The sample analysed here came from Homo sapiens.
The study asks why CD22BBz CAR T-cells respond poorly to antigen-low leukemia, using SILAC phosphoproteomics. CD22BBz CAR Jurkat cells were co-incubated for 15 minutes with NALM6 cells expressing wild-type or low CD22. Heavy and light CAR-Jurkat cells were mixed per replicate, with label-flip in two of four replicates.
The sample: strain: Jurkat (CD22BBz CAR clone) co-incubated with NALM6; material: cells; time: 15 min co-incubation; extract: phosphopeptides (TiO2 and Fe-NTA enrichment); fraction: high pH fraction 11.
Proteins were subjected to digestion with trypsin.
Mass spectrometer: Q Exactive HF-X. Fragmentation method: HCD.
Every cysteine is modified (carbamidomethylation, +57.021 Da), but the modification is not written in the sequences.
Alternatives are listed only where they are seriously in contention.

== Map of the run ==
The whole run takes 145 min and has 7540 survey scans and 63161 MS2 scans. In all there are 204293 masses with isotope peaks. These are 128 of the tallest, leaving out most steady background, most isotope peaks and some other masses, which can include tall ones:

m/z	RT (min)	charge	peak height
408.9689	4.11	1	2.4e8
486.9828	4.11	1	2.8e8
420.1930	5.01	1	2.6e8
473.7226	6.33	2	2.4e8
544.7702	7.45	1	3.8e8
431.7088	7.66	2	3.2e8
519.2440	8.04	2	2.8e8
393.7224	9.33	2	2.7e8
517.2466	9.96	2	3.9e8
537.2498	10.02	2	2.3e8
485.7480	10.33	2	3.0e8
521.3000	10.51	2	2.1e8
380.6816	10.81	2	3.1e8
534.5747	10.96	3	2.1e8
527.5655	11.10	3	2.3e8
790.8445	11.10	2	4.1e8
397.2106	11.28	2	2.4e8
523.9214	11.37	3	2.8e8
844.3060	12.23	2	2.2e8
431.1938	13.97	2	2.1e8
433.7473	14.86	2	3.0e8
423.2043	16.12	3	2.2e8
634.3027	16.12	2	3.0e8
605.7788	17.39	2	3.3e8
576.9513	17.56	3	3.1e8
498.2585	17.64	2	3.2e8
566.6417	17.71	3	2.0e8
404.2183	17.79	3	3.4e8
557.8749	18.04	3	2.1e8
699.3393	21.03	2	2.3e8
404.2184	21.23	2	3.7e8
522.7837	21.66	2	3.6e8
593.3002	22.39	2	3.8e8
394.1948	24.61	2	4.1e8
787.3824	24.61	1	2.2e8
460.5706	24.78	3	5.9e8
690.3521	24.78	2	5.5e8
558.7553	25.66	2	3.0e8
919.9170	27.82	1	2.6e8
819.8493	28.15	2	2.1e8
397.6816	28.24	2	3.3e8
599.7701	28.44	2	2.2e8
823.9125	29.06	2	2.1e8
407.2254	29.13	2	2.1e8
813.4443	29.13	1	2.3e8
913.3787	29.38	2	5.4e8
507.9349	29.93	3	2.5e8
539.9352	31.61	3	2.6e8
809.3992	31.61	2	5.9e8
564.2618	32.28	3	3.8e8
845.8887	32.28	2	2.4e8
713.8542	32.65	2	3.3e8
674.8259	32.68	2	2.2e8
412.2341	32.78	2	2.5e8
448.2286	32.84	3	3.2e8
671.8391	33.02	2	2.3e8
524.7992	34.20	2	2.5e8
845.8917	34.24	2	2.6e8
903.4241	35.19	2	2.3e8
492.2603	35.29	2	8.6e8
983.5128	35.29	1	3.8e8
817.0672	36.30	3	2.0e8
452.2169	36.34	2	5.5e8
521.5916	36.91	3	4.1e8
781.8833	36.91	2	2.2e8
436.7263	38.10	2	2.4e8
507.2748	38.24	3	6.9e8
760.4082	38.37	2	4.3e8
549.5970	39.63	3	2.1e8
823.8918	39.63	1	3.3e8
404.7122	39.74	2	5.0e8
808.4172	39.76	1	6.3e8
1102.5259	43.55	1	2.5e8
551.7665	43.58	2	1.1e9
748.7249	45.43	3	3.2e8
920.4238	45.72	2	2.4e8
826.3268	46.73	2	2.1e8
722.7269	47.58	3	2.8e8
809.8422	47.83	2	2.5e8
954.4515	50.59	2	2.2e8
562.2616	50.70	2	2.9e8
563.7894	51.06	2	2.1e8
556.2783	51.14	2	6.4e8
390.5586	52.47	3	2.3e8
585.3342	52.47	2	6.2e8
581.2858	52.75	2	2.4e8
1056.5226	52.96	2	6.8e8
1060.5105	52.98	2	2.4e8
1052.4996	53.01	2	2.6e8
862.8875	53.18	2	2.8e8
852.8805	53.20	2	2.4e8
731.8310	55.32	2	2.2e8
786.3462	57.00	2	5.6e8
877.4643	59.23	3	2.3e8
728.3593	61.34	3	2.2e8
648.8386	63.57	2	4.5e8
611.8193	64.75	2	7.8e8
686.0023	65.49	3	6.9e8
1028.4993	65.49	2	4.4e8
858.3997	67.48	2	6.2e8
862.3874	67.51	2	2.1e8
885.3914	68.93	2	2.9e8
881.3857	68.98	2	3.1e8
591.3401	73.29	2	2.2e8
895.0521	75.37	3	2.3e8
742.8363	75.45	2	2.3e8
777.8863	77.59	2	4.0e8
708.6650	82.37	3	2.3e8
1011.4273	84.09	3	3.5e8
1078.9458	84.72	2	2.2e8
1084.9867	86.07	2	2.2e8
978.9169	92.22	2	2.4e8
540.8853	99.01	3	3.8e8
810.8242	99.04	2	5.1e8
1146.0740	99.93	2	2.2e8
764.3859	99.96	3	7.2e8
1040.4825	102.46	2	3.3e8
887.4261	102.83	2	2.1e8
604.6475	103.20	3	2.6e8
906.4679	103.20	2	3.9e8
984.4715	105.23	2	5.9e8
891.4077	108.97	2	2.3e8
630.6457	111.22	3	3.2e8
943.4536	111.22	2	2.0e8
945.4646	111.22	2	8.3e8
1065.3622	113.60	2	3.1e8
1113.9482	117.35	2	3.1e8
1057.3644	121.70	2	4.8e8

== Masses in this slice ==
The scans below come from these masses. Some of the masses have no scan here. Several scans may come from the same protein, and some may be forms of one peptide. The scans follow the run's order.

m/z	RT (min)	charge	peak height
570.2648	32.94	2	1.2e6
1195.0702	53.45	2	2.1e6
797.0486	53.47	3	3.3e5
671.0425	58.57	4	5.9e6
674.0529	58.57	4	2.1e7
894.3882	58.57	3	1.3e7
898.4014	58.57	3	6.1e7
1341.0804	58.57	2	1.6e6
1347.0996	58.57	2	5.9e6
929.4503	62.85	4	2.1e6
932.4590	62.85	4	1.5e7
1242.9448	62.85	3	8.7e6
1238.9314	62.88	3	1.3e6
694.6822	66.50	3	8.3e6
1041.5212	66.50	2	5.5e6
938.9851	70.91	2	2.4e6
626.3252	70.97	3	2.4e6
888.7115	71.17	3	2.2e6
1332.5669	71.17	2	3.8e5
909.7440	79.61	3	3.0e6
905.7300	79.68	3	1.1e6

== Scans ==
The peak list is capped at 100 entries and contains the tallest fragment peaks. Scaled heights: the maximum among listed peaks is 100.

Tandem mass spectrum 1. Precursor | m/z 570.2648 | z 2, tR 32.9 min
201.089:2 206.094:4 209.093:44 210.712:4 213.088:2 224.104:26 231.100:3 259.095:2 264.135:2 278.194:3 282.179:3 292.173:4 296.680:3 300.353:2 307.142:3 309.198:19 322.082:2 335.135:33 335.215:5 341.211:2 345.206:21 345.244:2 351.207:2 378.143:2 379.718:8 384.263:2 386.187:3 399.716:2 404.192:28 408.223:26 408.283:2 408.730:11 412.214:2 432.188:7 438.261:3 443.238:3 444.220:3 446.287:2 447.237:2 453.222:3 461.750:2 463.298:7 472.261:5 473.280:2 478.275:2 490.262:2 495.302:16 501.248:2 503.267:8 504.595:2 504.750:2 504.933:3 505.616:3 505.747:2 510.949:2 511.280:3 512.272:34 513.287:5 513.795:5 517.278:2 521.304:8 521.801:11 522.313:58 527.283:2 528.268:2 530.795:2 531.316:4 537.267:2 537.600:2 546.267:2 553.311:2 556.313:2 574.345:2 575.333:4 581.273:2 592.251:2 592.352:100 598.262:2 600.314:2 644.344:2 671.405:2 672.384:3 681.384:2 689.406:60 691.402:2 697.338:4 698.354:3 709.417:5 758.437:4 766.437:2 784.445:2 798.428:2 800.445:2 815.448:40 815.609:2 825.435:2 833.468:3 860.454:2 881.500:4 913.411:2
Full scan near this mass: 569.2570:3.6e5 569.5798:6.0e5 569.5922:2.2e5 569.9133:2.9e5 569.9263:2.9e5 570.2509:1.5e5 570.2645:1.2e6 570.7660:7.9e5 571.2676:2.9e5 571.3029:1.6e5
Ranking:
1. EPGS(ph)PPSVQR(+6) - 99%
From: Coiled-coil domain-containing protein 86 (CCDC86, Q9H6F5)
Identified fragments: b2-H2O (209.09) | y2-NH3 (292.17) | y5 2+ (296.68) | y2 (309.20) | internal PGS(ph) (322.08) | y6 2+ (345.21) | y7-H3PO4 2+ (379.72) | y8-H3PO4 2+ (408.22) | y4-NH3 (478.28) | y4 (495.30) | y9 2+ (505.75) | y5-H2O (574.35) | y5-NH3 (575.33) | y5 (592.35) | y6-NH3 (672.38) | y6 (689.41) | y7-H3PO4 (758.44) | y8-H3PO4 (815.45)

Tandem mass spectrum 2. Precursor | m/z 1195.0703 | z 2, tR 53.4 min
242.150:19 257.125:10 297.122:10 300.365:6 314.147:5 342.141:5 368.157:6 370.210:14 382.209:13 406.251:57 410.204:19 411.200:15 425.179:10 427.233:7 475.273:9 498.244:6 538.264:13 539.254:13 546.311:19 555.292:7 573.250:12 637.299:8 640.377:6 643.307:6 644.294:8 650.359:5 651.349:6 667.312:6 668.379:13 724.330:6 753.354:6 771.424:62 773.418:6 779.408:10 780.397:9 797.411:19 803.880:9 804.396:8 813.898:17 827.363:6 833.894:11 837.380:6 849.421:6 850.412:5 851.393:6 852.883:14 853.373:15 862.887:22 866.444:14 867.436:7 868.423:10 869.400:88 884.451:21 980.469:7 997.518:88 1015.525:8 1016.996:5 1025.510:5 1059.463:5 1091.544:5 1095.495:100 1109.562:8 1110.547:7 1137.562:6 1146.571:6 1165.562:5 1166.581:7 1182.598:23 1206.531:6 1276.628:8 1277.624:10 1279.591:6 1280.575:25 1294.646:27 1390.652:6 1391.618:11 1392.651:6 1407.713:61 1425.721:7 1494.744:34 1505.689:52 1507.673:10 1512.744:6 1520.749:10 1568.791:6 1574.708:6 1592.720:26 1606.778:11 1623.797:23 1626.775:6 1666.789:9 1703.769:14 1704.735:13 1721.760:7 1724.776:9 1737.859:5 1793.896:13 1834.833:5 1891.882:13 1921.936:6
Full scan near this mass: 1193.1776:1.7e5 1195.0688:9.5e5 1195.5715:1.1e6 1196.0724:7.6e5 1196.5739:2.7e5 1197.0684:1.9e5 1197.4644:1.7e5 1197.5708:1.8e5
Ranking:
1. LQQGAGLESPQGQPEPGAAS(ph)PQR(+6) - 99%
From: Coiled-coil domain-containing protein 86 (CCDC86, Q9H6F5)
Identified fragments: b2 (242.15) | internal QQ (257.13) | internal QQG (314.15) | b3 (370.21) | y3 (406.25) | b4-NH3 (410.20) | internal PQGQ (411.20) | b4 (427.23) | y4-H3PO4 (475.27) | b6-NH3 (538.26) | y5-H3PO4 (546.31) | b6 (555.29) | y4 (573.25) | internal PQGQPE (637.30) | a7 (640.38) | y5 (644.29) | b7-H2O (650.36) | b7-NH3 (651.35) | b7 (668.38) | y14 2+ (753.35) | y8-H3PO4 (771.42) | b8-H2O (779.41) | b8-NH3 (780.40) | b8 (797.41) | y8-H2O (851.39) | y16-NH3 2+ (852.88) | b9-H2O (866.44) | y8 (869.40) | b9 (884.45) | y10-H3PO4 (997.52) | y21-H3PO4 2+ (1025.51) | b11-H2O (1091.54) | y10 (1095.50) | b11 (1109.56) | b12 (1166.58) | y12-H3PO4 (1182.60) | y11-NH3 (1206.53) | b13-H2O (1276.63) | b13-NH3 (1277.62) | y12 (1280.58) | b13 (1294.65) | y13-NH3 (1391.62) | y14-H3PO4 (1407.71) | y15-H3PO4 (1494.74) | y14 (1505.69) | b15 (1520.75) | y15-H2O (1574.71) | y15 (1592.72) | y16-H3PO4 (1623.80) | y16-H2O (1703.77) | y16-NH3 (1704.74) | y16 (1721.76) | y18-H3PO4 (1793.90) | y17 (1834.83) | y18 (1891.88) | y20-H3PO4 (1921.94)

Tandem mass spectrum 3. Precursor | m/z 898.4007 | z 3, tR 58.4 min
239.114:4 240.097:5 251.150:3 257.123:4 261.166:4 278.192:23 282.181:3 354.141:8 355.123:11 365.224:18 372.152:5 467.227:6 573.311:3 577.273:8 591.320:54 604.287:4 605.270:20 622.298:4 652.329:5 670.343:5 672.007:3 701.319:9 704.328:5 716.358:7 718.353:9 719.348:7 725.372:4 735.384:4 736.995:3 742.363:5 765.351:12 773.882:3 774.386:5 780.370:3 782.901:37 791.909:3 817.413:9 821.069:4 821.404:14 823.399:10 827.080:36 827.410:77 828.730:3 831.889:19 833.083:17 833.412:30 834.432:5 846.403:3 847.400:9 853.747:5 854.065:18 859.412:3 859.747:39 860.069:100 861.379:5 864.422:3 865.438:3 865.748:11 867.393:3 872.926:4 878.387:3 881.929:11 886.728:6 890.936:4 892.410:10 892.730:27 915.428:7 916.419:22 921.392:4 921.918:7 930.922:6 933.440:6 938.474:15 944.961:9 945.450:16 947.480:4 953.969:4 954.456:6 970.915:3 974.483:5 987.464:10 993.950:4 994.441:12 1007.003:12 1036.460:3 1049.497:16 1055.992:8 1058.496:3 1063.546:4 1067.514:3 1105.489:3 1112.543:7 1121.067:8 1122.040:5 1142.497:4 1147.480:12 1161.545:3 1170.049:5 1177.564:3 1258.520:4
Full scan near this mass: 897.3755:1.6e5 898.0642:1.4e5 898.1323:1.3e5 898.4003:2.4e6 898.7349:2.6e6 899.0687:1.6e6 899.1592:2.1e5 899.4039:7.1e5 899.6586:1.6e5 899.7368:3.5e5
Ranking:
1. QQDLHLES(ph)PQR(+6)QPEYS(ph)PESPR(+6) - 99%
From: Coiled-coil domain-containing protein 86 (CCDC86, Q9H6F5)
Identified fragments: b2-H2O (239.11) | b2-NH3 (240.10) | internal LH (251.15) | b2 (257.12) | y2-NH3 (261.17) | y2 (278.19) | b3-H2O (354.14) | b3-NH3 (355.12) | y3 (365.22) | b3 (372.15) | b4-H2O (467.23) | y5-H2O (573.31) | y5 (591.32) | b5-H2O (604.29) | b5-NH3 (605.27) | b5 (622.30) | y11-H3PO4 2+ (670.34) | b11-NH3 2+ (701.32) | b6-NH3 (718.35) | b6 (735.38) | b12-NH3 2+ (765.35) | y13-H3PO4 2+ (782.90) | y7-H3PO4 (823.40) | y13 2+ (831.89) | b7-NH3 (847.40) | b7 (864.42) | precursor-H3PO4 3+ (865.75) | b14-NH3 2+ (878.39) | precursor-NH3 3+ (892.73) | y7 (921.39) | y15-H3PO4 2+ (930.92) | b8-H3PO4 (933.44) | y15-H2O 2+ (970.92) | y16-H3PO4 2+ (987.46) | y16 2+ (1036.46) | y9-H3PO4 (1049.50) | y17-H3PO4 2+ (1055.99) | y18-H3PO4 2+ (1112.54) | y9 (1147.48) | y19-H3PO4 2+ (1170.05) | y10-H3PO4 (1177.56) | y10-NH3 (1258.52)

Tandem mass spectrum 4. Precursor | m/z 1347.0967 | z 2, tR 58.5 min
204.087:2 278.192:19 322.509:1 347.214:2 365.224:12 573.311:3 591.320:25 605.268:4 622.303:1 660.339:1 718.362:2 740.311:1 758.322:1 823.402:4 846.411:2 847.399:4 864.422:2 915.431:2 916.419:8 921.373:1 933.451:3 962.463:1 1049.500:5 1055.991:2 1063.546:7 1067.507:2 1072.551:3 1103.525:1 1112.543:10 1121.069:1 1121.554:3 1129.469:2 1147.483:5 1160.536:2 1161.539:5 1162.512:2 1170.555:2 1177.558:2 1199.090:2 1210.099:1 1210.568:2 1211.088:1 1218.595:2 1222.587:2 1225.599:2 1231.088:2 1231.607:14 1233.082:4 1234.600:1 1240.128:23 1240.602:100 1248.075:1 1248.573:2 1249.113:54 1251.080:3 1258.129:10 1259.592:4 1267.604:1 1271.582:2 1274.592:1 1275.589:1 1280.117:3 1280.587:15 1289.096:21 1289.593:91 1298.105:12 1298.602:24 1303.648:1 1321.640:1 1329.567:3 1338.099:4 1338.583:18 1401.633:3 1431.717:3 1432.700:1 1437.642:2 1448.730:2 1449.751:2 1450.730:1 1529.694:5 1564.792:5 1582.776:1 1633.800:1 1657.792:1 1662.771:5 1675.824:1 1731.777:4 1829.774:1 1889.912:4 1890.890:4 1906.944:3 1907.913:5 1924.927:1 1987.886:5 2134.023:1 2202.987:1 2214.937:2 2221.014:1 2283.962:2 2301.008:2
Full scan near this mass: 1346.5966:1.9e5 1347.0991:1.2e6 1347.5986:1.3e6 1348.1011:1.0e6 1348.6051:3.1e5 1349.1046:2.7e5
The same neutral mass as scan 3, in a different charge state and at about the same time. Shared peaks include scan 3's b5, b7, y2, y3, y5, y7 and y9.
Ranking:
1. QQDLHLES(ph)PQR(+6)QPEYS(ph)PESPR(+6) - 95%
From: Coiled-coil domain-containing protein 86 (CCDC86, Q9H6F5)
Identified fragments: y2 (278.19) | y3-H2O (347.21) | y3 (365.22) | y5-H2O (573.31) | y5 (591.32) | b5-NH3 (605.27) | b5 (622.30) | y6-H3PO4 (660.34) | b6-NH3 (718.36) | y6-H2O (740.31) | y6 (758.32) | y7-H3PO4 (823.40) | b7-H2O (846.41) | b7-NH3 (847.40) | b7 (864.42) | y7 (921.37) | b8-H3PO4 (933.45) | y9-H3PO4 (1049.50) | y17-H3PO4 2+ (1055.99) | y18-H3PO4 2+ (1112.54) | y9-H2O (1129.47) | y9 (1147.48) | y18 2+ (1161.54) | y10-H3PO4 (1177.56) | precursor-H3PO4 2+ (1298.11) | precursor-H3PO4 2+ M+1 (1298.60) | precursor-H2O 2+ (1338.10) | precursor-NH3 2+ (1338.58) | b11-NH3 (1401.63) | y11 (1437.64) | b12-H3PO4 (1448.73) | b12-NH3 (1529.69) | y13-H3PO4 (1564.79) | y13 (1662.77) | y14-H3PO4 (1731.78) | y14 (1829.77)

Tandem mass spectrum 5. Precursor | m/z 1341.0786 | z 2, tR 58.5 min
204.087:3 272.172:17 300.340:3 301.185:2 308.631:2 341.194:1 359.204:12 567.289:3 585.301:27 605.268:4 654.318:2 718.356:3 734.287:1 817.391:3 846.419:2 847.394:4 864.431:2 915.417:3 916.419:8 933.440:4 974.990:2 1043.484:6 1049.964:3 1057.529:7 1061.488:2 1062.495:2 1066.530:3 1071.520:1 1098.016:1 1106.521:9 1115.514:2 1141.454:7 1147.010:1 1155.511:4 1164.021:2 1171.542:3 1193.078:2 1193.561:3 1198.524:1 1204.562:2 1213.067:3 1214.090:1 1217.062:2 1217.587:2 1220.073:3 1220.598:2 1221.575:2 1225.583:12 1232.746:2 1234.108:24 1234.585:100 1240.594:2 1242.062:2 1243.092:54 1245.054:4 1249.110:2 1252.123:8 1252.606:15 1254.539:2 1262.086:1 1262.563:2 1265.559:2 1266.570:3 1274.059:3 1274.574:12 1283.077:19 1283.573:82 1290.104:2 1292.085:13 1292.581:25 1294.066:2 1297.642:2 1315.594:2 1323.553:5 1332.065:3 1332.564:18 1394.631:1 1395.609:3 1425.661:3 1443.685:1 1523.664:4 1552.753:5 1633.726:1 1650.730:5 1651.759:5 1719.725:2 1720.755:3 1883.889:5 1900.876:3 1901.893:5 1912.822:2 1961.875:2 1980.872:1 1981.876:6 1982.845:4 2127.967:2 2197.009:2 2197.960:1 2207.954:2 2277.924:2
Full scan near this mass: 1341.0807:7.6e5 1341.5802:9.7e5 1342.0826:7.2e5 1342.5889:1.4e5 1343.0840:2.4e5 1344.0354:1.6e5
Relative to scan 4, this peptide measures about 12.04 Da lighter. Recurring here: scan 4's b7. Shifted by that mass, divided by the ion's charge: that scan's y13 to 1650.73, y18 2+ to 1155.51.
Ranking:
1. QQDLHLES(ph)PQRQPEYS(ph)PESPR - 99%
From: Coiled-coil domain-containing protein 86 (CCDC86, Q9H6F5)
Identified fragments: y2 (272.17) | y3-H2O (341.19) | y3 (359.20) | y5-H2O (567.29) | y5 (585.30) | b5-NH3 (605.27) | y6-H3PO4 (654.32) | b6-NH3 (718.36) | y6-H2O (734.29) | y7-H3PO4 (817.39) | b7-H2O (846.42) | b7-NH3 (847.39) | b7 (864.43) | b8-H3PO4 (933.44) | y9-H3PO4 (1043.48) | y17-H3PO4 2+ (1049.96) | y18-H3PO4 2+ (1106.52) | y9 (1141.45) | y18 2+ (1155.51) | y19-H3PO4 2+ (1164.02) | y10-H3PO4 (1171.54) | precursor-H3PO4 2+ (1292.09) | precursor-H3PO4 2+ M+1 (1292.58) | precursor-H2O 2+ (1332.07) | precursor-NH3 2+ (1332.56) | b11-H2O (1394.63) | b11-NH3 (1395.61) | b12-NH3 (1523.66) | y13-H3PO4 (1552.75) | y13 (1650.73) | b15-NH3 (1912.82) | y16-H3PO4 (1961.88)

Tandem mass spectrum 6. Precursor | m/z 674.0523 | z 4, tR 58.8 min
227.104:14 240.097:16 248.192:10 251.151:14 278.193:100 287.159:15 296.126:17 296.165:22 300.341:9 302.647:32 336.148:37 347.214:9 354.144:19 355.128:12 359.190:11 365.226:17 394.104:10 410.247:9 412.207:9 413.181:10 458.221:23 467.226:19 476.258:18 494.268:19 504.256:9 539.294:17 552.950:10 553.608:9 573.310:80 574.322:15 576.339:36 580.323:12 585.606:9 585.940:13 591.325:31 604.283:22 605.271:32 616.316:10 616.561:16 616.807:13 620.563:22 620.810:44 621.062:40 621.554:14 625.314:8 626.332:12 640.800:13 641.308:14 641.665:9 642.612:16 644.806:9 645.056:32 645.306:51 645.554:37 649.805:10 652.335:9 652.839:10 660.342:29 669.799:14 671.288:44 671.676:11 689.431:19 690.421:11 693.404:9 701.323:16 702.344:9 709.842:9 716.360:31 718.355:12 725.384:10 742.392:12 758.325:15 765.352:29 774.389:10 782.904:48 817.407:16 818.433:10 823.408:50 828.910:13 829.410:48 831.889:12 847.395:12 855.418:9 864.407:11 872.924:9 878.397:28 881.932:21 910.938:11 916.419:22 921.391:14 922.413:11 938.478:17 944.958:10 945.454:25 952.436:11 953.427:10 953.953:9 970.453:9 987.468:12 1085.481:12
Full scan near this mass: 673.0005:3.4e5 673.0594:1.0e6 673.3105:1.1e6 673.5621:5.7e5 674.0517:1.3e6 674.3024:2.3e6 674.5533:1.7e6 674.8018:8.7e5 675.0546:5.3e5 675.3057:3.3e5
The same neutral mass as scan 3, in a different charge state and at about the same time. A modification may sit on another residue here, which would move the fragments between the two sites. The peaks in common include scan 3's b7, y2, y7 and y13 2+.
Ranking:
1. QQDLHLES(ph)PQR(+6)QPEYSPES(ph)PR(+6) - 60%
2. QQDLHLES(ph)PQR(+6)QPEYS(ph)PESPR(+6) - 35%
These differ only in where the modification sits.
From: Coiled-coil domain-containing protein 86 (CCDC86, Q9H6F5)
Identified fragments, assuming the first: internal PE (227.10) | b2-NH3 (240.10) | internal LH (251.15) | y2 (278.19) | y5-H3PO4 2+ (287.16) | b5-H2O 2+ (302.65) | y5 2+ (336.15) | y3-H3PO4 (347.21) | b3-H2O (354.14) | b3-NH3 (355.13) | b6-H2O 2+ (359.19) | internal ES(ph)P (394.10) | y7-H3PO4 2+ (412.21) | b4-H2O (467.23) | y4-H3PO4 (476.26) | y5-H3PO4 (573.31) | b5-H2O (604.28) | b5-NH3 (605.27) | y6-H3PO4 (660.34) | precursor-NH3 4+ (669.80) | y5 (671.29) | b11-NH3 2+ (701.32) | b11 2+ (709.84) | b6-NH3 (718.36) | internal PQR(+6)QPE (742.39) | y6 (758.33) | b12-NH3 2+ (765.35) | y13-H3PO4 2+ (782.90) | y7-H3PO4 (823.41) | y13 2+ (831.89) | b7-NH3 (847.40) | b7 (864.41) | b14-NH3 2+ (878.40) | y7 (921.39) | y8-H3PO4 (952.44) | y16-H3PO4 2+ (987.47)

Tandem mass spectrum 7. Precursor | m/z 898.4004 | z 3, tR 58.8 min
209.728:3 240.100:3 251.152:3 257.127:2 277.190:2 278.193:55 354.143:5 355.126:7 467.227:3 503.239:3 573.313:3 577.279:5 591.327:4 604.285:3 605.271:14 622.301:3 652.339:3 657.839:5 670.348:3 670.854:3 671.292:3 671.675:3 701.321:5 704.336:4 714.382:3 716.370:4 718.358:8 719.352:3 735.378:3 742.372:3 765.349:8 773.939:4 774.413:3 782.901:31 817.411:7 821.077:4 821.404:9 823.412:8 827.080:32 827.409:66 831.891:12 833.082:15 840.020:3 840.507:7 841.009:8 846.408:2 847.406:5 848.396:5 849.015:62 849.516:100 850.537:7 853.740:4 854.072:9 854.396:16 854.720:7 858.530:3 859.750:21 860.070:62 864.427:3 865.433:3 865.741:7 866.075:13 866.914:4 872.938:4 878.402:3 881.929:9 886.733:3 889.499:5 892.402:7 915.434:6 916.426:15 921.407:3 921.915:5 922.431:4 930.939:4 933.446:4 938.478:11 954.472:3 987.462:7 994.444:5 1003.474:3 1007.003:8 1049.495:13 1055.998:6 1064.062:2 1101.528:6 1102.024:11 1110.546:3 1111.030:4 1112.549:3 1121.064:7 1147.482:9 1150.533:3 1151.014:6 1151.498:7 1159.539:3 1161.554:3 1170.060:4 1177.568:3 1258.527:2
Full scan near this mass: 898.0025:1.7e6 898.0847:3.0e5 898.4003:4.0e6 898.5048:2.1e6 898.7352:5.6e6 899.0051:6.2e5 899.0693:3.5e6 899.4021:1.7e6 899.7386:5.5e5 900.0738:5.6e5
Same neutral mass as scan 4, at another charge and at about the same time. A modification may sit on another residue here, which would move the fragments between the two sites. The peaks in common include scan 4's b5, b7, y2 and y9.
Ranking:
1. QQDLHLES(ph)PQR(+6)QPEYSPES(ph)PR(+6) - 90%
2. QQDLHLES(ph)PQR(+6)QPEYS(ph)PESPR(+6) - 10%
These differ only in where the modification sits.
From: Coiled-coil domain-containing protein 86 (CCDC86, Q9H6F5)
Identified fragments, assuming the first: b2-NH3 (240.10) | b2 (257.13) | y2 (278.19) | b3-H2O (354.14) | b3-NH3 (355.13) | b4-H2O (467.23) | y5-H3PO4 (573.31) | b5-H2O (604.29) | b5-NH3 (605.27) | b5 (622.30) | y11-H3PO4 2+ (670.35) | y11-H3PO4 2+ M+1 (670.85) | y5 (671.29) | b11-NH3 2+ (701.32) | b6-NH3 (718.36) | b6 (735.38) | b12-NH3 2+ (765.35) | y13-H3PO4 2+ (782.90) | y7-H3PO4 (823.41) | y13 2+ (831.89) | b7-H2O (846.41) | b7-NH3 (847.41) | b7 (864.43) | precursor-H3PO4 3+ (865.74) | precursor-H3PO4 3+ M+1 (866.08) | b14-NH3 2+ (878.40) | precursor-H2O 3+ (892.40) | y15-H3PO4 2+ (930.94) | b8-H3PO4 (933.45) | y16-H3PO4 2+ (987.46) | y9-H3PO4 (1049.50) | y17-H3PO4 2+ (1056.00) | y18-H3PO4 2+ (1112.55) | y9 (1147.48) | b19-H3PO4 2+ (1159.54) | y19-H3PO4 2+ (1170.06) | y10-H3PO4 (1177.57) | y10-NH3 (1258.53)

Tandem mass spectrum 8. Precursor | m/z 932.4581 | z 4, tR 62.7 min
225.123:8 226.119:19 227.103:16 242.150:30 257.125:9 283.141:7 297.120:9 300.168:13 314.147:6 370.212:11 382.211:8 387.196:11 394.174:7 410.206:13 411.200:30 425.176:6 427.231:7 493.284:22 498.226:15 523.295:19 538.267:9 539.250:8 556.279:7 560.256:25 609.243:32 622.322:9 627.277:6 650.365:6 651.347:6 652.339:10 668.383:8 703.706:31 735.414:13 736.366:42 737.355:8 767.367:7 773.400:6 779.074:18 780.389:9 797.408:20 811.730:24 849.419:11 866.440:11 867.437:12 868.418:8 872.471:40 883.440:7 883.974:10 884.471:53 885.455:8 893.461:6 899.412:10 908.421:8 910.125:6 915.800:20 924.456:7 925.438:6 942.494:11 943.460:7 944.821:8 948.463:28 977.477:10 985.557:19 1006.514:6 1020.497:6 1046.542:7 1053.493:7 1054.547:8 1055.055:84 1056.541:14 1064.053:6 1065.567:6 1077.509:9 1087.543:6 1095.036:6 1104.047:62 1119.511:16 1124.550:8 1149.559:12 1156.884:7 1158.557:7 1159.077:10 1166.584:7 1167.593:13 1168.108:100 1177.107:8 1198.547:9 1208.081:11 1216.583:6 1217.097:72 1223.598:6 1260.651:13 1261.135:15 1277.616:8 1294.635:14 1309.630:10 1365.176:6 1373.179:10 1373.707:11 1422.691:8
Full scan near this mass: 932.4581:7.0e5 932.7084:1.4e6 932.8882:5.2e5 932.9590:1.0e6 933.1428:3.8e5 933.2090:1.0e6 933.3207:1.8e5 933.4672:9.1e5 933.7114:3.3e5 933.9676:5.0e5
Against scan 2, this peptide measures about 1337.68 Da heavier. Shared peaks include that scan's b2, b3, b4, b7, b8, b12 and b13.
Ranking:
1. LQQGAGLESPQGQPEPGAAS(ph)PQR(+6)QQDLHLESPQR(+6) - 99%
From: Coiled-coil domain-containing protein 86 (CCDC86, Q9H6F5)
Identified fragments: b2-NH3 (225.12) | internal PQ (226.12) | internal PE (227.10) | b2 (242.15) | internal QQ (257.13) | internal PQG (283.14) | internal QQG (314.15) | b3 (370.21) | b4-NH3 (410.21) | internal PQGQ (411.20) | b4 (427.23) | y4 (493.28) | b6-NH3 (538.27) | y5 (622.32) | b7-H2O (650.37) | b7-NH3 (651.35) | b7 (668.38) | y6 (735.41) | y19 3+ (736.37) | b8-NH3 (780.39) | b8 (797.41) | y21 3+ (811.73) | b9-H2O (866.44) | b9-NH3 (867.44) | y7 (872.47) | y16-H3PO4 2+ (942.49) | y25 3+ (948.46) | y26 3+ (977.48) | y8 (985.56) | y27 3+ (1020.50) | y19-H3PO4 2+ (1055.06) | y19-H2O 2+ (1095.04) | y19 2+ (1104.05) | b12-NH3 (1149.56) | b12 (1166.58) | y21-H3PO4 2+ (1168.11) | y21-H2O 2+ (1208.08) | y21 2+ (1217.10) | y23-H3PO4 2+ (1260.65) | b13-NH3 (1277.62) | b13 (1294.64) | y23 2+ (1309.63)

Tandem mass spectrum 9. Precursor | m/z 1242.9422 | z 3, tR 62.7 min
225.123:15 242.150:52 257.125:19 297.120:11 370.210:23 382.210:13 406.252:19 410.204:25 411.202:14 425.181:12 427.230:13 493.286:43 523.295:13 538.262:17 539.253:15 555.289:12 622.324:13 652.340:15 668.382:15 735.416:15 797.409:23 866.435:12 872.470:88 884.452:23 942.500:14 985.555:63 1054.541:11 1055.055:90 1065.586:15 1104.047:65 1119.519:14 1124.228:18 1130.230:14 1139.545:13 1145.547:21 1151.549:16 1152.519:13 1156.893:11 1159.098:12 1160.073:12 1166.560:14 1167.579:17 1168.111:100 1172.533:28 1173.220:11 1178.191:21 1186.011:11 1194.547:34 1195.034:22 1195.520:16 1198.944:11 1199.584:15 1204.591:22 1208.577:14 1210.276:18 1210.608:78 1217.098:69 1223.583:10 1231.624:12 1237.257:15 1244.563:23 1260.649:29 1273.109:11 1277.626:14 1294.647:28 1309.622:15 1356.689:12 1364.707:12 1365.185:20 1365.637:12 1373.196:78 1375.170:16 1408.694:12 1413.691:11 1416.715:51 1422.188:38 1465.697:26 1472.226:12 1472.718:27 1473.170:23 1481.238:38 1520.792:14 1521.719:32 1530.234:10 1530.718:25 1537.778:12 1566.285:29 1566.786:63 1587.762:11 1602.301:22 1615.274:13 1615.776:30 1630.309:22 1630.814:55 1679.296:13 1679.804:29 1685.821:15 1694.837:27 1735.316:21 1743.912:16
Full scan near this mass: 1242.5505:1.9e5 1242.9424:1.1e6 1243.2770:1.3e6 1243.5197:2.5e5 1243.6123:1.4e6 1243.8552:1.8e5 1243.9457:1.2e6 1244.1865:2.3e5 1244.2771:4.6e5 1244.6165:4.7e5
Same neutral mass as scan 8, in a different charge state and at about the same time. Shared peaks include scan 8's y4, y5, y6, y7, y8, y19 2+, y21 2+ and y23 2+.
Ranking:
1. LQQGAGLESPQGQPEPGAAS(ph)PQR(+6)QQDLHLESPQR(+6) - 99%
From: Coiled-coil domain-containing protein 86 (CCDC86, Q9H6F5)
Identified fragments: b2-NH3 (225.12) | b2 (242.15) | internal QQ (257.13) | b3 (370.21) | y3 (406.25) | b4-NH3 (410.20) | internal PQGQ (411.20) | b4 (427.23) | y4 (493.29) | b6-NH3 (538.26) | b6 (555.29) | y5 (622.32) | b7 (668.38) | y6 (735.42) | b8 (797.41) | b9-H2O (866.44) | y7 (872.47) | b9 (884.45) | y16-H3PO4 2+ (942.50) | y8 (985.56) | y19-H3PO4 2+ (1055.06) | y19 2+ (1104.05) | b12 (1166.56) | y21-H3PO4 2+ (1168.11) | y21-NH3 2+ (1208.58) | precursor-H3PO4 3+ (1210.28) | y10-H2O (1210.61) | y21 2+ (1217.10) | precursor-NH3 3+ (1237.26) | y23-H3PO4 2+ (1260.65) | b13-NH3 (1277.63) | b13 (1294.65) | y23 2+ (1309.62) | y11 (1356.69) | y25-H3PO4 2+ (1373.20) | y25-NH3 2+ (1413.69) | y26-H3PO4 2+ (1416.72) | y25 2+ (1422.19) | y26 2+ (1465.70) | y27-H3PO4 2+ (1481.24) | y27-NH3 2+ (1521.72) | y27 2+ (1530.23) | y28-H3PO4 2+ (1537.78) | y29-H3PO4 2+ (1566.29) | y29-H3PO4 2+ M+1 (1566.79) | y29 2+ (1615.27) | y29 2+ M+1 (1615.78) | y31-H3PO4 2+ (1630.31) | y31-H3PO4 2+ M+1 (1630.81) | y31 2+ (1679.30) | y31 2+ M+1 (1679.80) | y14 (1743.91)

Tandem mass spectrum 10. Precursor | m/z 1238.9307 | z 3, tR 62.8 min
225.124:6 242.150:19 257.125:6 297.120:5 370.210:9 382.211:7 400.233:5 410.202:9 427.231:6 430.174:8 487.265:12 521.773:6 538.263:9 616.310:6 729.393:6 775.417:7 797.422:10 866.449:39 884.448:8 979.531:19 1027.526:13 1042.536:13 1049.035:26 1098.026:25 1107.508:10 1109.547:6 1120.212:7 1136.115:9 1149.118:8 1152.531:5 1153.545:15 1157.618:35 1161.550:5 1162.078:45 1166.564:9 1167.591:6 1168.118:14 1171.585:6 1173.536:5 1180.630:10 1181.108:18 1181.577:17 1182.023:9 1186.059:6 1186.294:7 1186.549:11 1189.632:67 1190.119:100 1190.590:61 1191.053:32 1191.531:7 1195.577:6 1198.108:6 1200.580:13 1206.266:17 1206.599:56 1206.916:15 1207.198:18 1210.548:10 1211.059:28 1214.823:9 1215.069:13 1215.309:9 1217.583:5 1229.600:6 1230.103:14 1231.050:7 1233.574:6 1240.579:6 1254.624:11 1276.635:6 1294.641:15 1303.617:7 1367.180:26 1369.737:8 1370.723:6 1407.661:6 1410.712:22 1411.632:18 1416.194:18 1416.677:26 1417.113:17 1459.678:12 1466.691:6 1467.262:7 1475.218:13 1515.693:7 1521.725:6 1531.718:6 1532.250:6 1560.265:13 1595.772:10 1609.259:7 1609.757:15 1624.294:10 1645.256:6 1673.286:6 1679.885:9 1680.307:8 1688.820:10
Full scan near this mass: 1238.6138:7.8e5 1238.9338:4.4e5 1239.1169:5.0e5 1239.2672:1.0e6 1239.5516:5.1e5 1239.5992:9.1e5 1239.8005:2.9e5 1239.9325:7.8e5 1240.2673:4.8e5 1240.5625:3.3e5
Compared with scan 8, this peptide measures about 12.03 Da lighter. The peaks in common include scan 8's b2, b3, b4, b8, b12 and b13. Moved by the same mass, divided by the ion's charge: scan 8's y19 2+ to 1098.03, y21 2+ to 1211.06, y23 2+ to 1303.62.
Ranking:
1. LQQGAGLESPQGQPEPGAAS(ph)PQRQQDLHLESPQR - 99%
From: Coiled-coil domain-containing protein 86 (CCDC86, Q9H6F5)
Identified fragments: b2-NH3 (225.12) | b2 (242.15) | internal QGA (257.13) | b3 (370.21) | y3 (400.23) | b4-NH3 (410.20) | b4 (427.23) | y4 (487.27) | b6-NH3 (538.26) | y5 (616.31) | y6 (729.39) | b8 (797.42) | y7 (866.45) | b9 (884.45) | y8 (979.53) | y19-H3PO4 2+ (1049.04) | y19 2+ (1098.03) | b11 (1109.55) | y20-H2O 2+ (1153.55) | y21-H3PO4 2+ (1162.08) | b12 (1166.56) | b24-H3PO4 2+ (1198.11) | precursor-H3PO4 3+ (1206.27) | precursor-H3PO4 3+ M+1 (1206.60) | y21 2+ (1211.06) | y23-H3PO4 2+ (1254.62) | b13-H2O (1276.64) | b13 (1294.64) | y23 2+ (1303.62) | y25-H3PO4 2+ (1367.18) | y25-NH3 2+ (1407.66) | y26-H3PO4 2+ (1410.71) | b27-NH3 2+ (1416.68) | y26 2+ (1459.68) | y27-H3PO4 2+ (1475.22) | y27-NH3 2+ (1515.69) | y29-H3PO4 2+ (1560.27) | y30-H3PO4 2+ (1595.77) | y29 2+ (1609.26) | y29 2+ M+1 (1609.76) | y31-H3PO4 2+ (1624.29) | y31 2+ (1673.29)

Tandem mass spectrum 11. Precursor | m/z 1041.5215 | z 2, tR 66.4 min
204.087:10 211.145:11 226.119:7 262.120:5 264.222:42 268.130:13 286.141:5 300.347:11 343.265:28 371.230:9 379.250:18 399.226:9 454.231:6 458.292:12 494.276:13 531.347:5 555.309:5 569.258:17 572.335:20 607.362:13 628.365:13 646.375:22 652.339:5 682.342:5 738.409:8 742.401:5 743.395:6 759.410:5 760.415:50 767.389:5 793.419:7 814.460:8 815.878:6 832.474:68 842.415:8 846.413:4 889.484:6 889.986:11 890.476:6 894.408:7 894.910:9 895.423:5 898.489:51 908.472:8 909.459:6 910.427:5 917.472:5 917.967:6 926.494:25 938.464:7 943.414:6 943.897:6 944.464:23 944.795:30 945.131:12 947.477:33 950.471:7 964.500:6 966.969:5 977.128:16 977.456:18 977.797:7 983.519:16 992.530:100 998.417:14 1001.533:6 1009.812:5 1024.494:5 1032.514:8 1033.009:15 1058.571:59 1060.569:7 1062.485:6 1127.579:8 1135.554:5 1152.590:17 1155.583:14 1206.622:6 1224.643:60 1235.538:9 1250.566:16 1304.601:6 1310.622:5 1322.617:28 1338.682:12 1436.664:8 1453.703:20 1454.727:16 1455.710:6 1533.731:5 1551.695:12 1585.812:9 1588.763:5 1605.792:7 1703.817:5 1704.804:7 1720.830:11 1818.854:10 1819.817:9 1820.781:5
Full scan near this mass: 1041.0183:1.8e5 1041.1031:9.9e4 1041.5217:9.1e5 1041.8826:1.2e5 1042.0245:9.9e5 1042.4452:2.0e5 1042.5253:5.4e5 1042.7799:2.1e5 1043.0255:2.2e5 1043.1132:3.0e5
Ranking:
1. TSPLK(+4)DNPS(ph)PEPQLDDIK(+4) - 99%
From: ELL-associated factor 1 (EAF1, Q96JC9)
Identified fragments: internal PL (211.15) | internal PQ (226.12) | y2 (264.22) | b3-H2O (268.13) | b3 (286.14) | internal PLK(+4) (343.27) | a4 (371.23) | y3 (379.25) | b4 (399.23) | internal PQLD (454.23) | internal PLK(+4)D (458.29) | y4 (494.28) | b5 (531.35) | internal PQLDD (569.26) | internal PLK(+4)DN (572.34) | y5 (607.36) | b6-H2O (628.37) | b6 (646.38) | internal PQLDDI (682.34) | b7-H2O (742.40) | b7-NH3 (743.40) | b7 (760.42) | y14-H3PO4 2+ (793.42) | y7-H2O (814.46) | y7 (832.47) | y14 2+ (842.42) | y16-H3PO4 2+ (898.49) | b17-H3PO4 2+ (917.47) | b17-H3PO4 2+ M+1 (917.97) | b9-H3PO4 (926.49) | y16 2+ (947.48) | precursor-H3PO4 2+ (992.53) | precursor-H2O 2+ (1032.51) | precursor-NH3 2+ (1033.01) | y9 (1058.57) | b11-H3PO4 (1152.59) | y11-H3PO4 (1224.64) | b11 (1250.57) | y11-H2O (1304.60) | y11 (1322.62) | y12-H3PO4 (1338.68) | y12 (1436.66) | y13 (1551.70) | b14 (1588.76) | b16-H3PO4 (1720.83)

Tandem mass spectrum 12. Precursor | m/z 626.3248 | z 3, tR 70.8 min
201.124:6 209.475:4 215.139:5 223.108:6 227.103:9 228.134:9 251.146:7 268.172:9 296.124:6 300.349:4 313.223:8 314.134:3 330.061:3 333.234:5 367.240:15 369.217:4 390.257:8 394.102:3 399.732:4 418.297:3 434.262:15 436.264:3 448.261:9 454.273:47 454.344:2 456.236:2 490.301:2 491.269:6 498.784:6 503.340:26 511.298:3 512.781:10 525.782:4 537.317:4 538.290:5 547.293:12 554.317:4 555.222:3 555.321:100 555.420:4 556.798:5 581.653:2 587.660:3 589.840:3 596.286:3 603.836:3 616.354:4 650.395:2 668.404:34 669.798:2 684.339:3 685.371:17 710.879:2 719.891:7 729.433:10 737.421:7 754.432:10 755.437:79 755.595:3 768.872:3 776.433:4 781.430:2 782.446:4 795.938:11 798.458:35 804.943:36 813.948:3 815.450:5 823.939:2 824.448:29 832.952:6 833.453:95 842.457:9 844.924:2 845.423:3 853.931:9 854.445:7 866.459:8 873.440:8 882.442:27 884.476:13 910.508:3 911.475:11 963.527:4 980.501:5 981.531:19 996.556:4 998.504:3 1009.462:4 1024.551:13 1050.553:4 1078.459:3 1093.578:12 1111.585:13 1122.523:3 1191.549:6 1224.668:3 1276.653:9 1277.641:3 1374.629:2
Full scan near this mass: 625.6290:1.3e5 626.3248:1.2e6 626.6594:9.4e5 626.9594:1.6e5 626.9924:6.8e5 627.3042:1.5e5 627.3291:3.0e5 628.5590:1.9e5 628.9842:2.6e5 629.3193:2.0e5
Ranking:
1. LGGLR(+6)PES(ph)PESLTSVSR(+6) - 99%
From: Coiled-coil domain-containing protein 86 (CCDC86, Q9H6F5)
Identified fragments: internal SL (201.12) | internal LT (215.14) | internal PE (227.10) | b3 (228.13) | y2-NH3 (251.15) | y2 (268.17) | internal PES-H2O (296.12) | internal PES (314.13) | internal GLR(+6) (333.23) | y3 (367.24) | y7-H2O 2+ (369.22) | internal GGLR(+6) (390.26) | internal PES(ph) (394.10) | b8-H3PO4 2+ (399.73) | y4-H2O (436.26) | b9-H3PO4 2+ (448.26) | y4 (454.27) | y9 2+ (491.27) | b5 (503.34) | b10-H3PO4 2+ (512.78) | y10-H3PO4 2+ (525.78) | y5-NH3 (538.29) | y5 (555.32) | b11-H2O 2+ (596.29) | y6-H2O (650.40) | y6 (668.40) | y13-H3PO4 2+ (719.89) | b7 (729.43) | y7-H2O (737.42) | y7 (755.44) | y13 2+ (768.87) | y14-H3PO4 2+ (776.43) | b8-H3PO4 (798.46) | y15-H3PO4 2+ (804.94) | y16-H3PO4 2+ (833.45) | y15-H2O 2+ (844.92) | y15-NH3 2+ (845.42) | y15 2+ (853.93) | y16-H2O 2+ (873.44) | y16 2+ (882.44) | y8 (884.48) | y9-H2O (963.53) | y9 (981.53) | b10-H3PO4 (1024.55) | y10-H3PO4 (1050.55) | b11-H3PO4 (1111.59) | b10 (1122.52) | b11-H2O (1191.55) | b12-H3PO4 (1224.67) | y12-H3PO4 (1276.65) | y12 (1374.63)

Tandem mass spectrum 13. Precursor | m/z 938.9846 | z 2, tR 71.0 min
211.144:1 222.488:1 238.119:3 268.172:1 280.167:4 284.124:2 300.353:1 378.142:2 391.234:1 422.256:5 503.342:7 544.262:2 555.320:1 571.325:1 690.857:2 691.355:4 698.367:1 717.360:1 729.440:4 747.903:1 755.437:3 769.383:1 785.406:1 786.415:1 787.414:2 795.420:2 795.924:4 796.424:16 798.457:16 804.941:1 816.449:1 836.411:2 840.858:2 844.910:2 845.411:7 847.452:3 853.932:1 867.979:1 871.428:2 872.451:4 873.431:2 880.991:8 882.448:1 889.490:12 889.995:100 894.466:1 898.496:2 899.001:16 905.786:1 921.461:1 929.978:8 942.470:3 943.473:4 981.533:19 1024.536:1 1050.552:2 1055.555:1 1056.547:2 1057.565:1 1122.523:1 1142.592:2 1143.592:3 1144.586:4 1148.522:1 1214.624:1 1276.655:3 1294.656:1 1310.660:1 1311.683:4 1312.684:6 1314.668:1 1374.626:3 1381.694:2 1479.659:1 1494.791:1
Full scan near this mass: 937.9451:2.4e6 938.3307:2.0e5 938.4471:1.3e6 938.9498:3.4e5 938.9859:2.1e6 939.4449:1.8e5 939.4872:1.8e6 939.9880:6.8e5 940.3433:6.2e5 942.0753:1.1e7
Same neutral mass as scan 12, in a different charge state and at about the same time. Shared peaks include that scan's b10, y2, y5, y7, y9, y12, y15 2+ and y16 2+.
Ranking:
1. LGGLR(+6)PES(ph)PESLTSVSR(+6) - 99%
From: Coiled-coil domain-containing protein 86 (CCDC86, Q9H6F5)
Identified fragments: y2 (268.17) | b5 (503.34) | y5 (555.32) | b7 (729.44) | y7 (755.44) | b8-H3PO4 (798.46) | y15-H3PO4 2+ (804.94) | y15-NH3 2+ (845.41) | y15 2+ (853.93) | y16-H2O 2+ (873.43) | y16 2+ (882.45) | precursor-H3PO4 2+ (890.00) | precursor-H2O 2+ (929.98) | y9 (981.53) | y10-H3PO4 (1050.55) | b10 (1122.52) | y10 (1148.52) | y12-H3PO4 (1276.66) | y12 (1374.63)

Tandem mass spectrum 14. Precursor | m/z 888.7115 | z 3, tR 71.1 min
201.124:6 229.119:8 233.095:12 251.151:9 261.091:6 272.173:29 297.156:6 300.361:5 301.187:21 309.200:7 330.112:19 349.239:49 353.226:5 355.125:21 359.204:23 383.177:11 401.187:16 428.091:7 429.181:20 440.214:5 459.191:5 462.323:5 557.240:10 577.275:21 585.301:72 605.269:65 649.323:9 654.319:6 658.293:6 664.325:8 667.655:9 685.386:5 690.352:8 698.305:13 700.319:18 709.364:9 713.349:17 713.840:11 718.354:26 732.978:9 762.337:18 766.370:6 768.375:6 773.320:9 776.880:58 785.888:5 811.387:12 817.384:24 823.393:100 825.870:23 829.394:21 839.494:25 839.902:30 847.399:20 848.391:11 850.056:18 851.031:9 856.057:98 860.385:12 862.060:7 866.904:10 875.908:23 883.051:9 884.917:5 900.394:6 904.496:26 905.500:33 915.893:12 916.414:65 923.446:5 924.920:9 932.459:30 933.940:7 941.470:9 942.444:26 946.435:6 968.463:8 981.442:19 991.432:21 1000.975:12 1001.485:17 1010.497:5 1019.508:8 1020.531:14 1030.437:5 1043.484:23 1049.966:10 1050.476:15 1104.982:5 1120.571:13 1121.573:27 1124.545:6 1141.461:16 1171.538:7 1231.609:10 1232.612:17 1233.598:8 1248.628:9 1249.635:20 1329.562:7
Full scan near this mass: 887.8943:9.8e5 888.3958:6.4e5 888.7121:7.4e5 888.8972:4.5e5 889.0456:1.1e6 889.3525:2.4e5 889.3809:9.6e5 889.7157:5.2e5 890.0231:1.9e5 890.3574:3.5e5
Compared with scan 5, the neutral mass is about 17.03 Da lighter. Shared peaks include that scan's y2, y3, y5 and y9. Shifted by that mass: that scan's b7 to 847.40.
Ranking:
1. (pyro)-QQDLHLES(ph)PQRQPEYS(ph)PESPR - 99%
From: Coiled-coil domain-containing protein 86 (CCDC86, Q9H6F5)
Identified fragments: internal DL-CO (201.12) | internal DL (229.12) | internal LH (251.15) | y2 (272.17) | b3 (355.13) | y3 (359.20) | a5 (577.28) | y5 (585.30) | b5 (605.27) | b11-H3PO4 2+ (649.32) | y6-H3PO4 (654.32) | y11-H3PO4 2+ (664.33) | b11 2+ (698.31) | b12-H3PO4 2+ (713.35) | b6 (718.35) | b12 2+ (762.34) | y13-H3PO4 2+ (776.88) | y7-H3PO4 (817.38) | y13 2+ (825.87) | b7-H2O (829.39) | b7 (847.40) | precursor-H3PO4 3+ (856.06) | y14-H3PO4 2+ (860.39) | b8-H3PO4 (916.41) | y8-H3PO4 (946.44) | y16-H3PO4 2+ (981.44) | b16-H3PO4 2+ (991.43) | y16 2+ (1030.44) | y9-H3PO4 (1043.48) | y17-H3PO4 2+ (1049.97) | y17-H3PO4 2+ M+1 (1050.48) | y9 (1141.46) | y10-H3PO4 (1171.54)

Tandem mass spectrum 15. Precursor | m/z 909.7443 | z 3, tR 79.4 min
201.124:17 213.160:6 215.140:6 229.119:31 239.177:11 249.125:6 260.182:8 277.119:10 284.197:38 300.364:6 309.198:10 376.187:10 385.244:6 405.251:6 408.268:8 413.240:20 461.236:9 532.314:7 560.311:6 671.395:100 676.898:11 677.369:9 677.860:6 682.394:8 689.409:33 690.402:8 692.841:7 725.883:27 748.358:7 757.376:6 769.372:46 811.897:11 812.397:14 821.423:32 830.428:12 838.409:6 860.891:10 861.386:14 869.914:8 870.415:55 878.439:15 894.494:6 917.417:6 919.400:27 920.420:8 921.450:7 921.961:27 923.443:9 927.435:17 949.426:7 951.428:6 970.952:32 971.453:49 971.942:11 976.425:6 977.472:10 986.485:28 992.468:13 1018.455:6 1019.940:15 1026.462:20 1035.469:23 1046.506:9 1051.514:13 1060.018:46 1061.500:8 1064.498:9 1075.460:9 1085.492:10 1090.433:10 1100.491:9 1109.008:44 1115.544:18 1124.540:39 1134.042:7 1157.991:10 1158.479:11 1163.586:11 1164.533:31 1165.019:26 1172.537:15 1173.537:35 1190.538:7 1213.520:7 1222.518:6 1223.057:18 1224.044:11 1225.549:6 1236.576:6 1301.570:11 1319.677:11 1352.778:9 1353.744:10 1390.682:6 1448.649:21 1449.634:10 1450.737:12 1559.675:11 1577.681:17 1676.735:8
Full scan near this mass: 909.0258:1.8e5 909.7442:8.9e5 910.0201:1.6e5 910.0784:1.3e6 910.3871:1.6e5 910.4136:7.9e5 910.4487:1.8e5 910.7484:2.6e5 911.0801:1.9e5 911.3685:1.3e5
Ranking:
1. ALVEFESNPEETR(+6)EPGS(ph)PPS(ph)VQR(+6) - 99%
From: Coiled-coil domain-containing protein 86 (CCDC86, Q9H6F5)
Identified fragments: b3 (284.20) | y2 (309.20) | y6-H2O 2+ (376.19) | a4 (385.24) | y3 (408.27) | b4 (413.24) | a5 (532.31) | b5 (560.31) | y6-H3PO4 (671.40) | y12-H3PO4 2+ (692.84) | internal PEETR(+6)E (748.36) | y6 (769.37) | y15-H3PO4 2+ (870.42) | y15 2+ (919.40) | y16-H3PO4 2+ (927.44) | y17-H3PO4 2+ (970.95) | y17-H3PO4 2+ M+1 (971.45) | y16 2+ (976.43) | y9-H3PO4 (992.47) | y17 2+ (1019.94) | y18-H3PO4 2+ (1035.47) | y18-H2O 2+ (1075.46) | y19-H3PO4 2+ (1109.01) | y19 2+ (1157.99) | y20-H3PO4 2+ (1173.54) | y20-H2O 2+ (1213.52) | y20 2+ (1222.52) | y21-H3PO4 2+ (1223.06)

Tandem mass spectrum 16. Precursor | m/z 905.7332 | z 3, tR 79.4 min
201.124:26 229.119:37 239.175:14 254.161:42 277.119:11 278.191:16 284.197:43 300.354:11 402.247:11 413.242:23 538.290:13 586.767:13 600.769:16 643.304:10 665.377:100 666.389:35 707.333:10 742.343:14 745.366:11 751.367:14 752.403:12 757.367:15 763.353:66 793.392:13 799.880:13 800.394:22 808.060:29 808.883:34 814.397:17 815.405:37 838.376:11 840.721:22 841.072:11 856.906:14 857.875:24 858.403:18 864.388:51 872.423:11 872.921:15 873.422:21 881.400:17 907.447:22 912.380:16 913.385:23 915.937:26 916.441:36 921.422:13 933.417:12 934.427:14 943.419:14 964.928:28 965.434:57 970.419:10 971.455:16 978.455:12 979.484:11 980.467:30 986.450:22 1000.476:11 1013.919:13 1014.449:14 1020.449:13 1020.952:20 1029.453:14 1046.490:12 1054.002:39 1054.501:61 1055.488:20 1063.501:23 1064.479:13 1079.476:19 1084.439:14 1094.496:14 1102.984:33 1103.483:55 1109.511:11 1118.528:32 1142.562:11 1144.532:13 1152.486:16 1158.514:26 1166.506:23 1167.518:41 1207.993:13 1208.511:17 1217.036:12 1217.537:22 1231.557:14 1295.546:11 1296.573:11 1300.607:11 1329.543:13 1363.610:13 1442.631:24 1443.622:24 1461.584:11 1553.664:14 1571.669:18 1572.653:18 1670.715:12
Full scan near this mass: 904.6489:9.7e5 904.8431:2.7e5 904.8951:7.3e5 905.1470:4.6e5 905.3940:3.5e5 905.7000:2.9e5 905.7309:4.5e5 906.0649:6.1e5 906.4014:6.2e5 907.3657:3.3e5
Relative to scan 15, the neutral mass is about 12.03 Da lighter. Recurring here: scan 15's b3 and b4. Shifted by that mass, divided by the ion's charge: scan 15's y15 2+ to 913.39, y16 2+ to 970.42, y17 2+ to 1013.92.
Ranking:
1. ALVEFESNPEETREPGS(ph)PPS(ph)VQR - 90%
From: Coiled-coil domain-containing protein 86 (CCDC86, Q9H6F5)
Identified fragments: b3 (284.20) | y3 (402.25) | b4 (413.24) | y6-H3PO4 (665.38) | internal PEETRE (742.34) | y6 (763.35) | y15-H3PO4 2+ (864.39) | b8-H2O (872.42) | y15 2+ (913.39) | y16-H3PO4 2+ (921.42) | y17-H3PO4 2+ (964.93) | y17-H3PO4 2+ M+1 (965.43) | y16 2+ (970.42) | y9-H3PO4 (986.45) | y17 2+ (1013.92) | y18-H3PO4 2+ (1029.45) | y9 (1084.44) | y19-H3PO4 2+ (1102.98) | y19-H3PO4 2+ M+1 (1103.48) | y20-H3PO4 2+ (1167.52) | y20-NH3 2+ (1207.99) | y21-H3PO4 2+ (1217.04) | y21-H3PO4 2+ M+1 (1217.54)

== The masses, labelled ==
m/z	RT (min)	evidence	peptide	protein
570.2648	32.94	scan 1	EPGS(ph)PPSVQR(+6)	CCDC86
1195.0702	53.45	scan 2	LQQGAGLESPQGQPEPGAAS(ph)PQR(+6)	CCDC86
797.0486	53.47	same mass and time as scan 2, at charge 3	LQQGAGLESPQGQPEPGAAS(ph)PQR(+6)	CCDC86
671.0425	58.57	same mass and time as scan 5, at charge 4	QQDLHLES(ph)PQRQPEYS(ph)PESPR	CCDC86
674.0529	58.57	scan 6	QQDLHLES(ph)PQR(+6)QPEYSPES(ph)PR(+6) (site uncertain)	CCDC86
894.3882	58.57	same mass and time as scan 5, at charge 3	QQDLHLES(ph)PQRQPEYS(ph)PESPR	CCDC86
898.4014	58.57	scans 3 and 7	QQDLHLES(ph)PQR(+6)QPEYS(ph)PESPR(+6)	CCDC86
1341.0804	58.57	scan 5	QQDLHLES(ph)PQRQPEYS(ph)PESPR	CCDC86
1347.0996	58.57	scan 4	QQDLHLES(ph)PQR(+6)QPEYS(ph)PESPR(+6)	CCDC86
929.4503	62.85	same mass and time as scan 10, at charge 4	LQQGAGLESPQGQPEPGAAS(ph)PQRQQDLHLESPQR	CCDC86
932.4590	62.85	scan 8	LQQGAGLESPQGQPEPGAAS(ph)PQR(+6)QQDLHLESPQR(+6)	CCDC86
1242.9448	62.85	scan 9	LQQGAGLESPQGQPEPGAAS(ph)PQR(+6)QQDLHLESPQR(+6)	CCDC86
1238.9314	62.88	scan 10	LQQGAGLESPQGQPEPGAAS(ph)PQRQQDLHLESPQR	CCDC86
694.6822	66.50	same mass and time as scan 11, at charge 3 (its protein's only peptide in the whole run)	TSPLK(+4)DNPS(ph)PEPQLDDIK(+4)	EAF1 (rests on one peptide)
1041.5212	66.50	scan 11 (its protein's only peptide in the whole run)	TSPLK(+4)DNPS(ph)PEPQLDDIK(+4)	EAF1 (rests on one peptide)
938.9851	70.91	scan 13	LGGLR(+6)PES(ph)PESLTSVSR(+6)	CCDC86
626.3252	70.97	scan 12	LGGLR(+6)PES(ph)PESLTSVSR(+6)	CCDC86
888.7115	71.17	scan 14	(pyro)-QQDLHLES(ph)PQRQPEYS(ph)PESPR	CCDC86
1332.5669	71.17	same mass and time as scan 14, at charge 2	(pyro)-QQDLHLES(ph)PQRQPEYS(ph)PESPR	CCDC86
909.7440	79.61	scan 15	ALVEFESNPEETR(+6)EPGS(ph)PPS(ph)VQR(+6)	CCDC86
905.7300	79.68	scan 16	ALVEFESNPEETREPGS(ph)PPS(ph)VQR	CCDC86

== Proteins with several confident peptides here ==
- Scans 1, 2, 3, 4, 5, 6, 7, 8, 9, 10, 12, 13, 14, 15 and 16: 6 peptides of Coiled-coil domain-containing protein 86 (CCDC86, Q9H6F5). These scans cover residues 11-27, 31-53 and 72-115 of its 360 residues.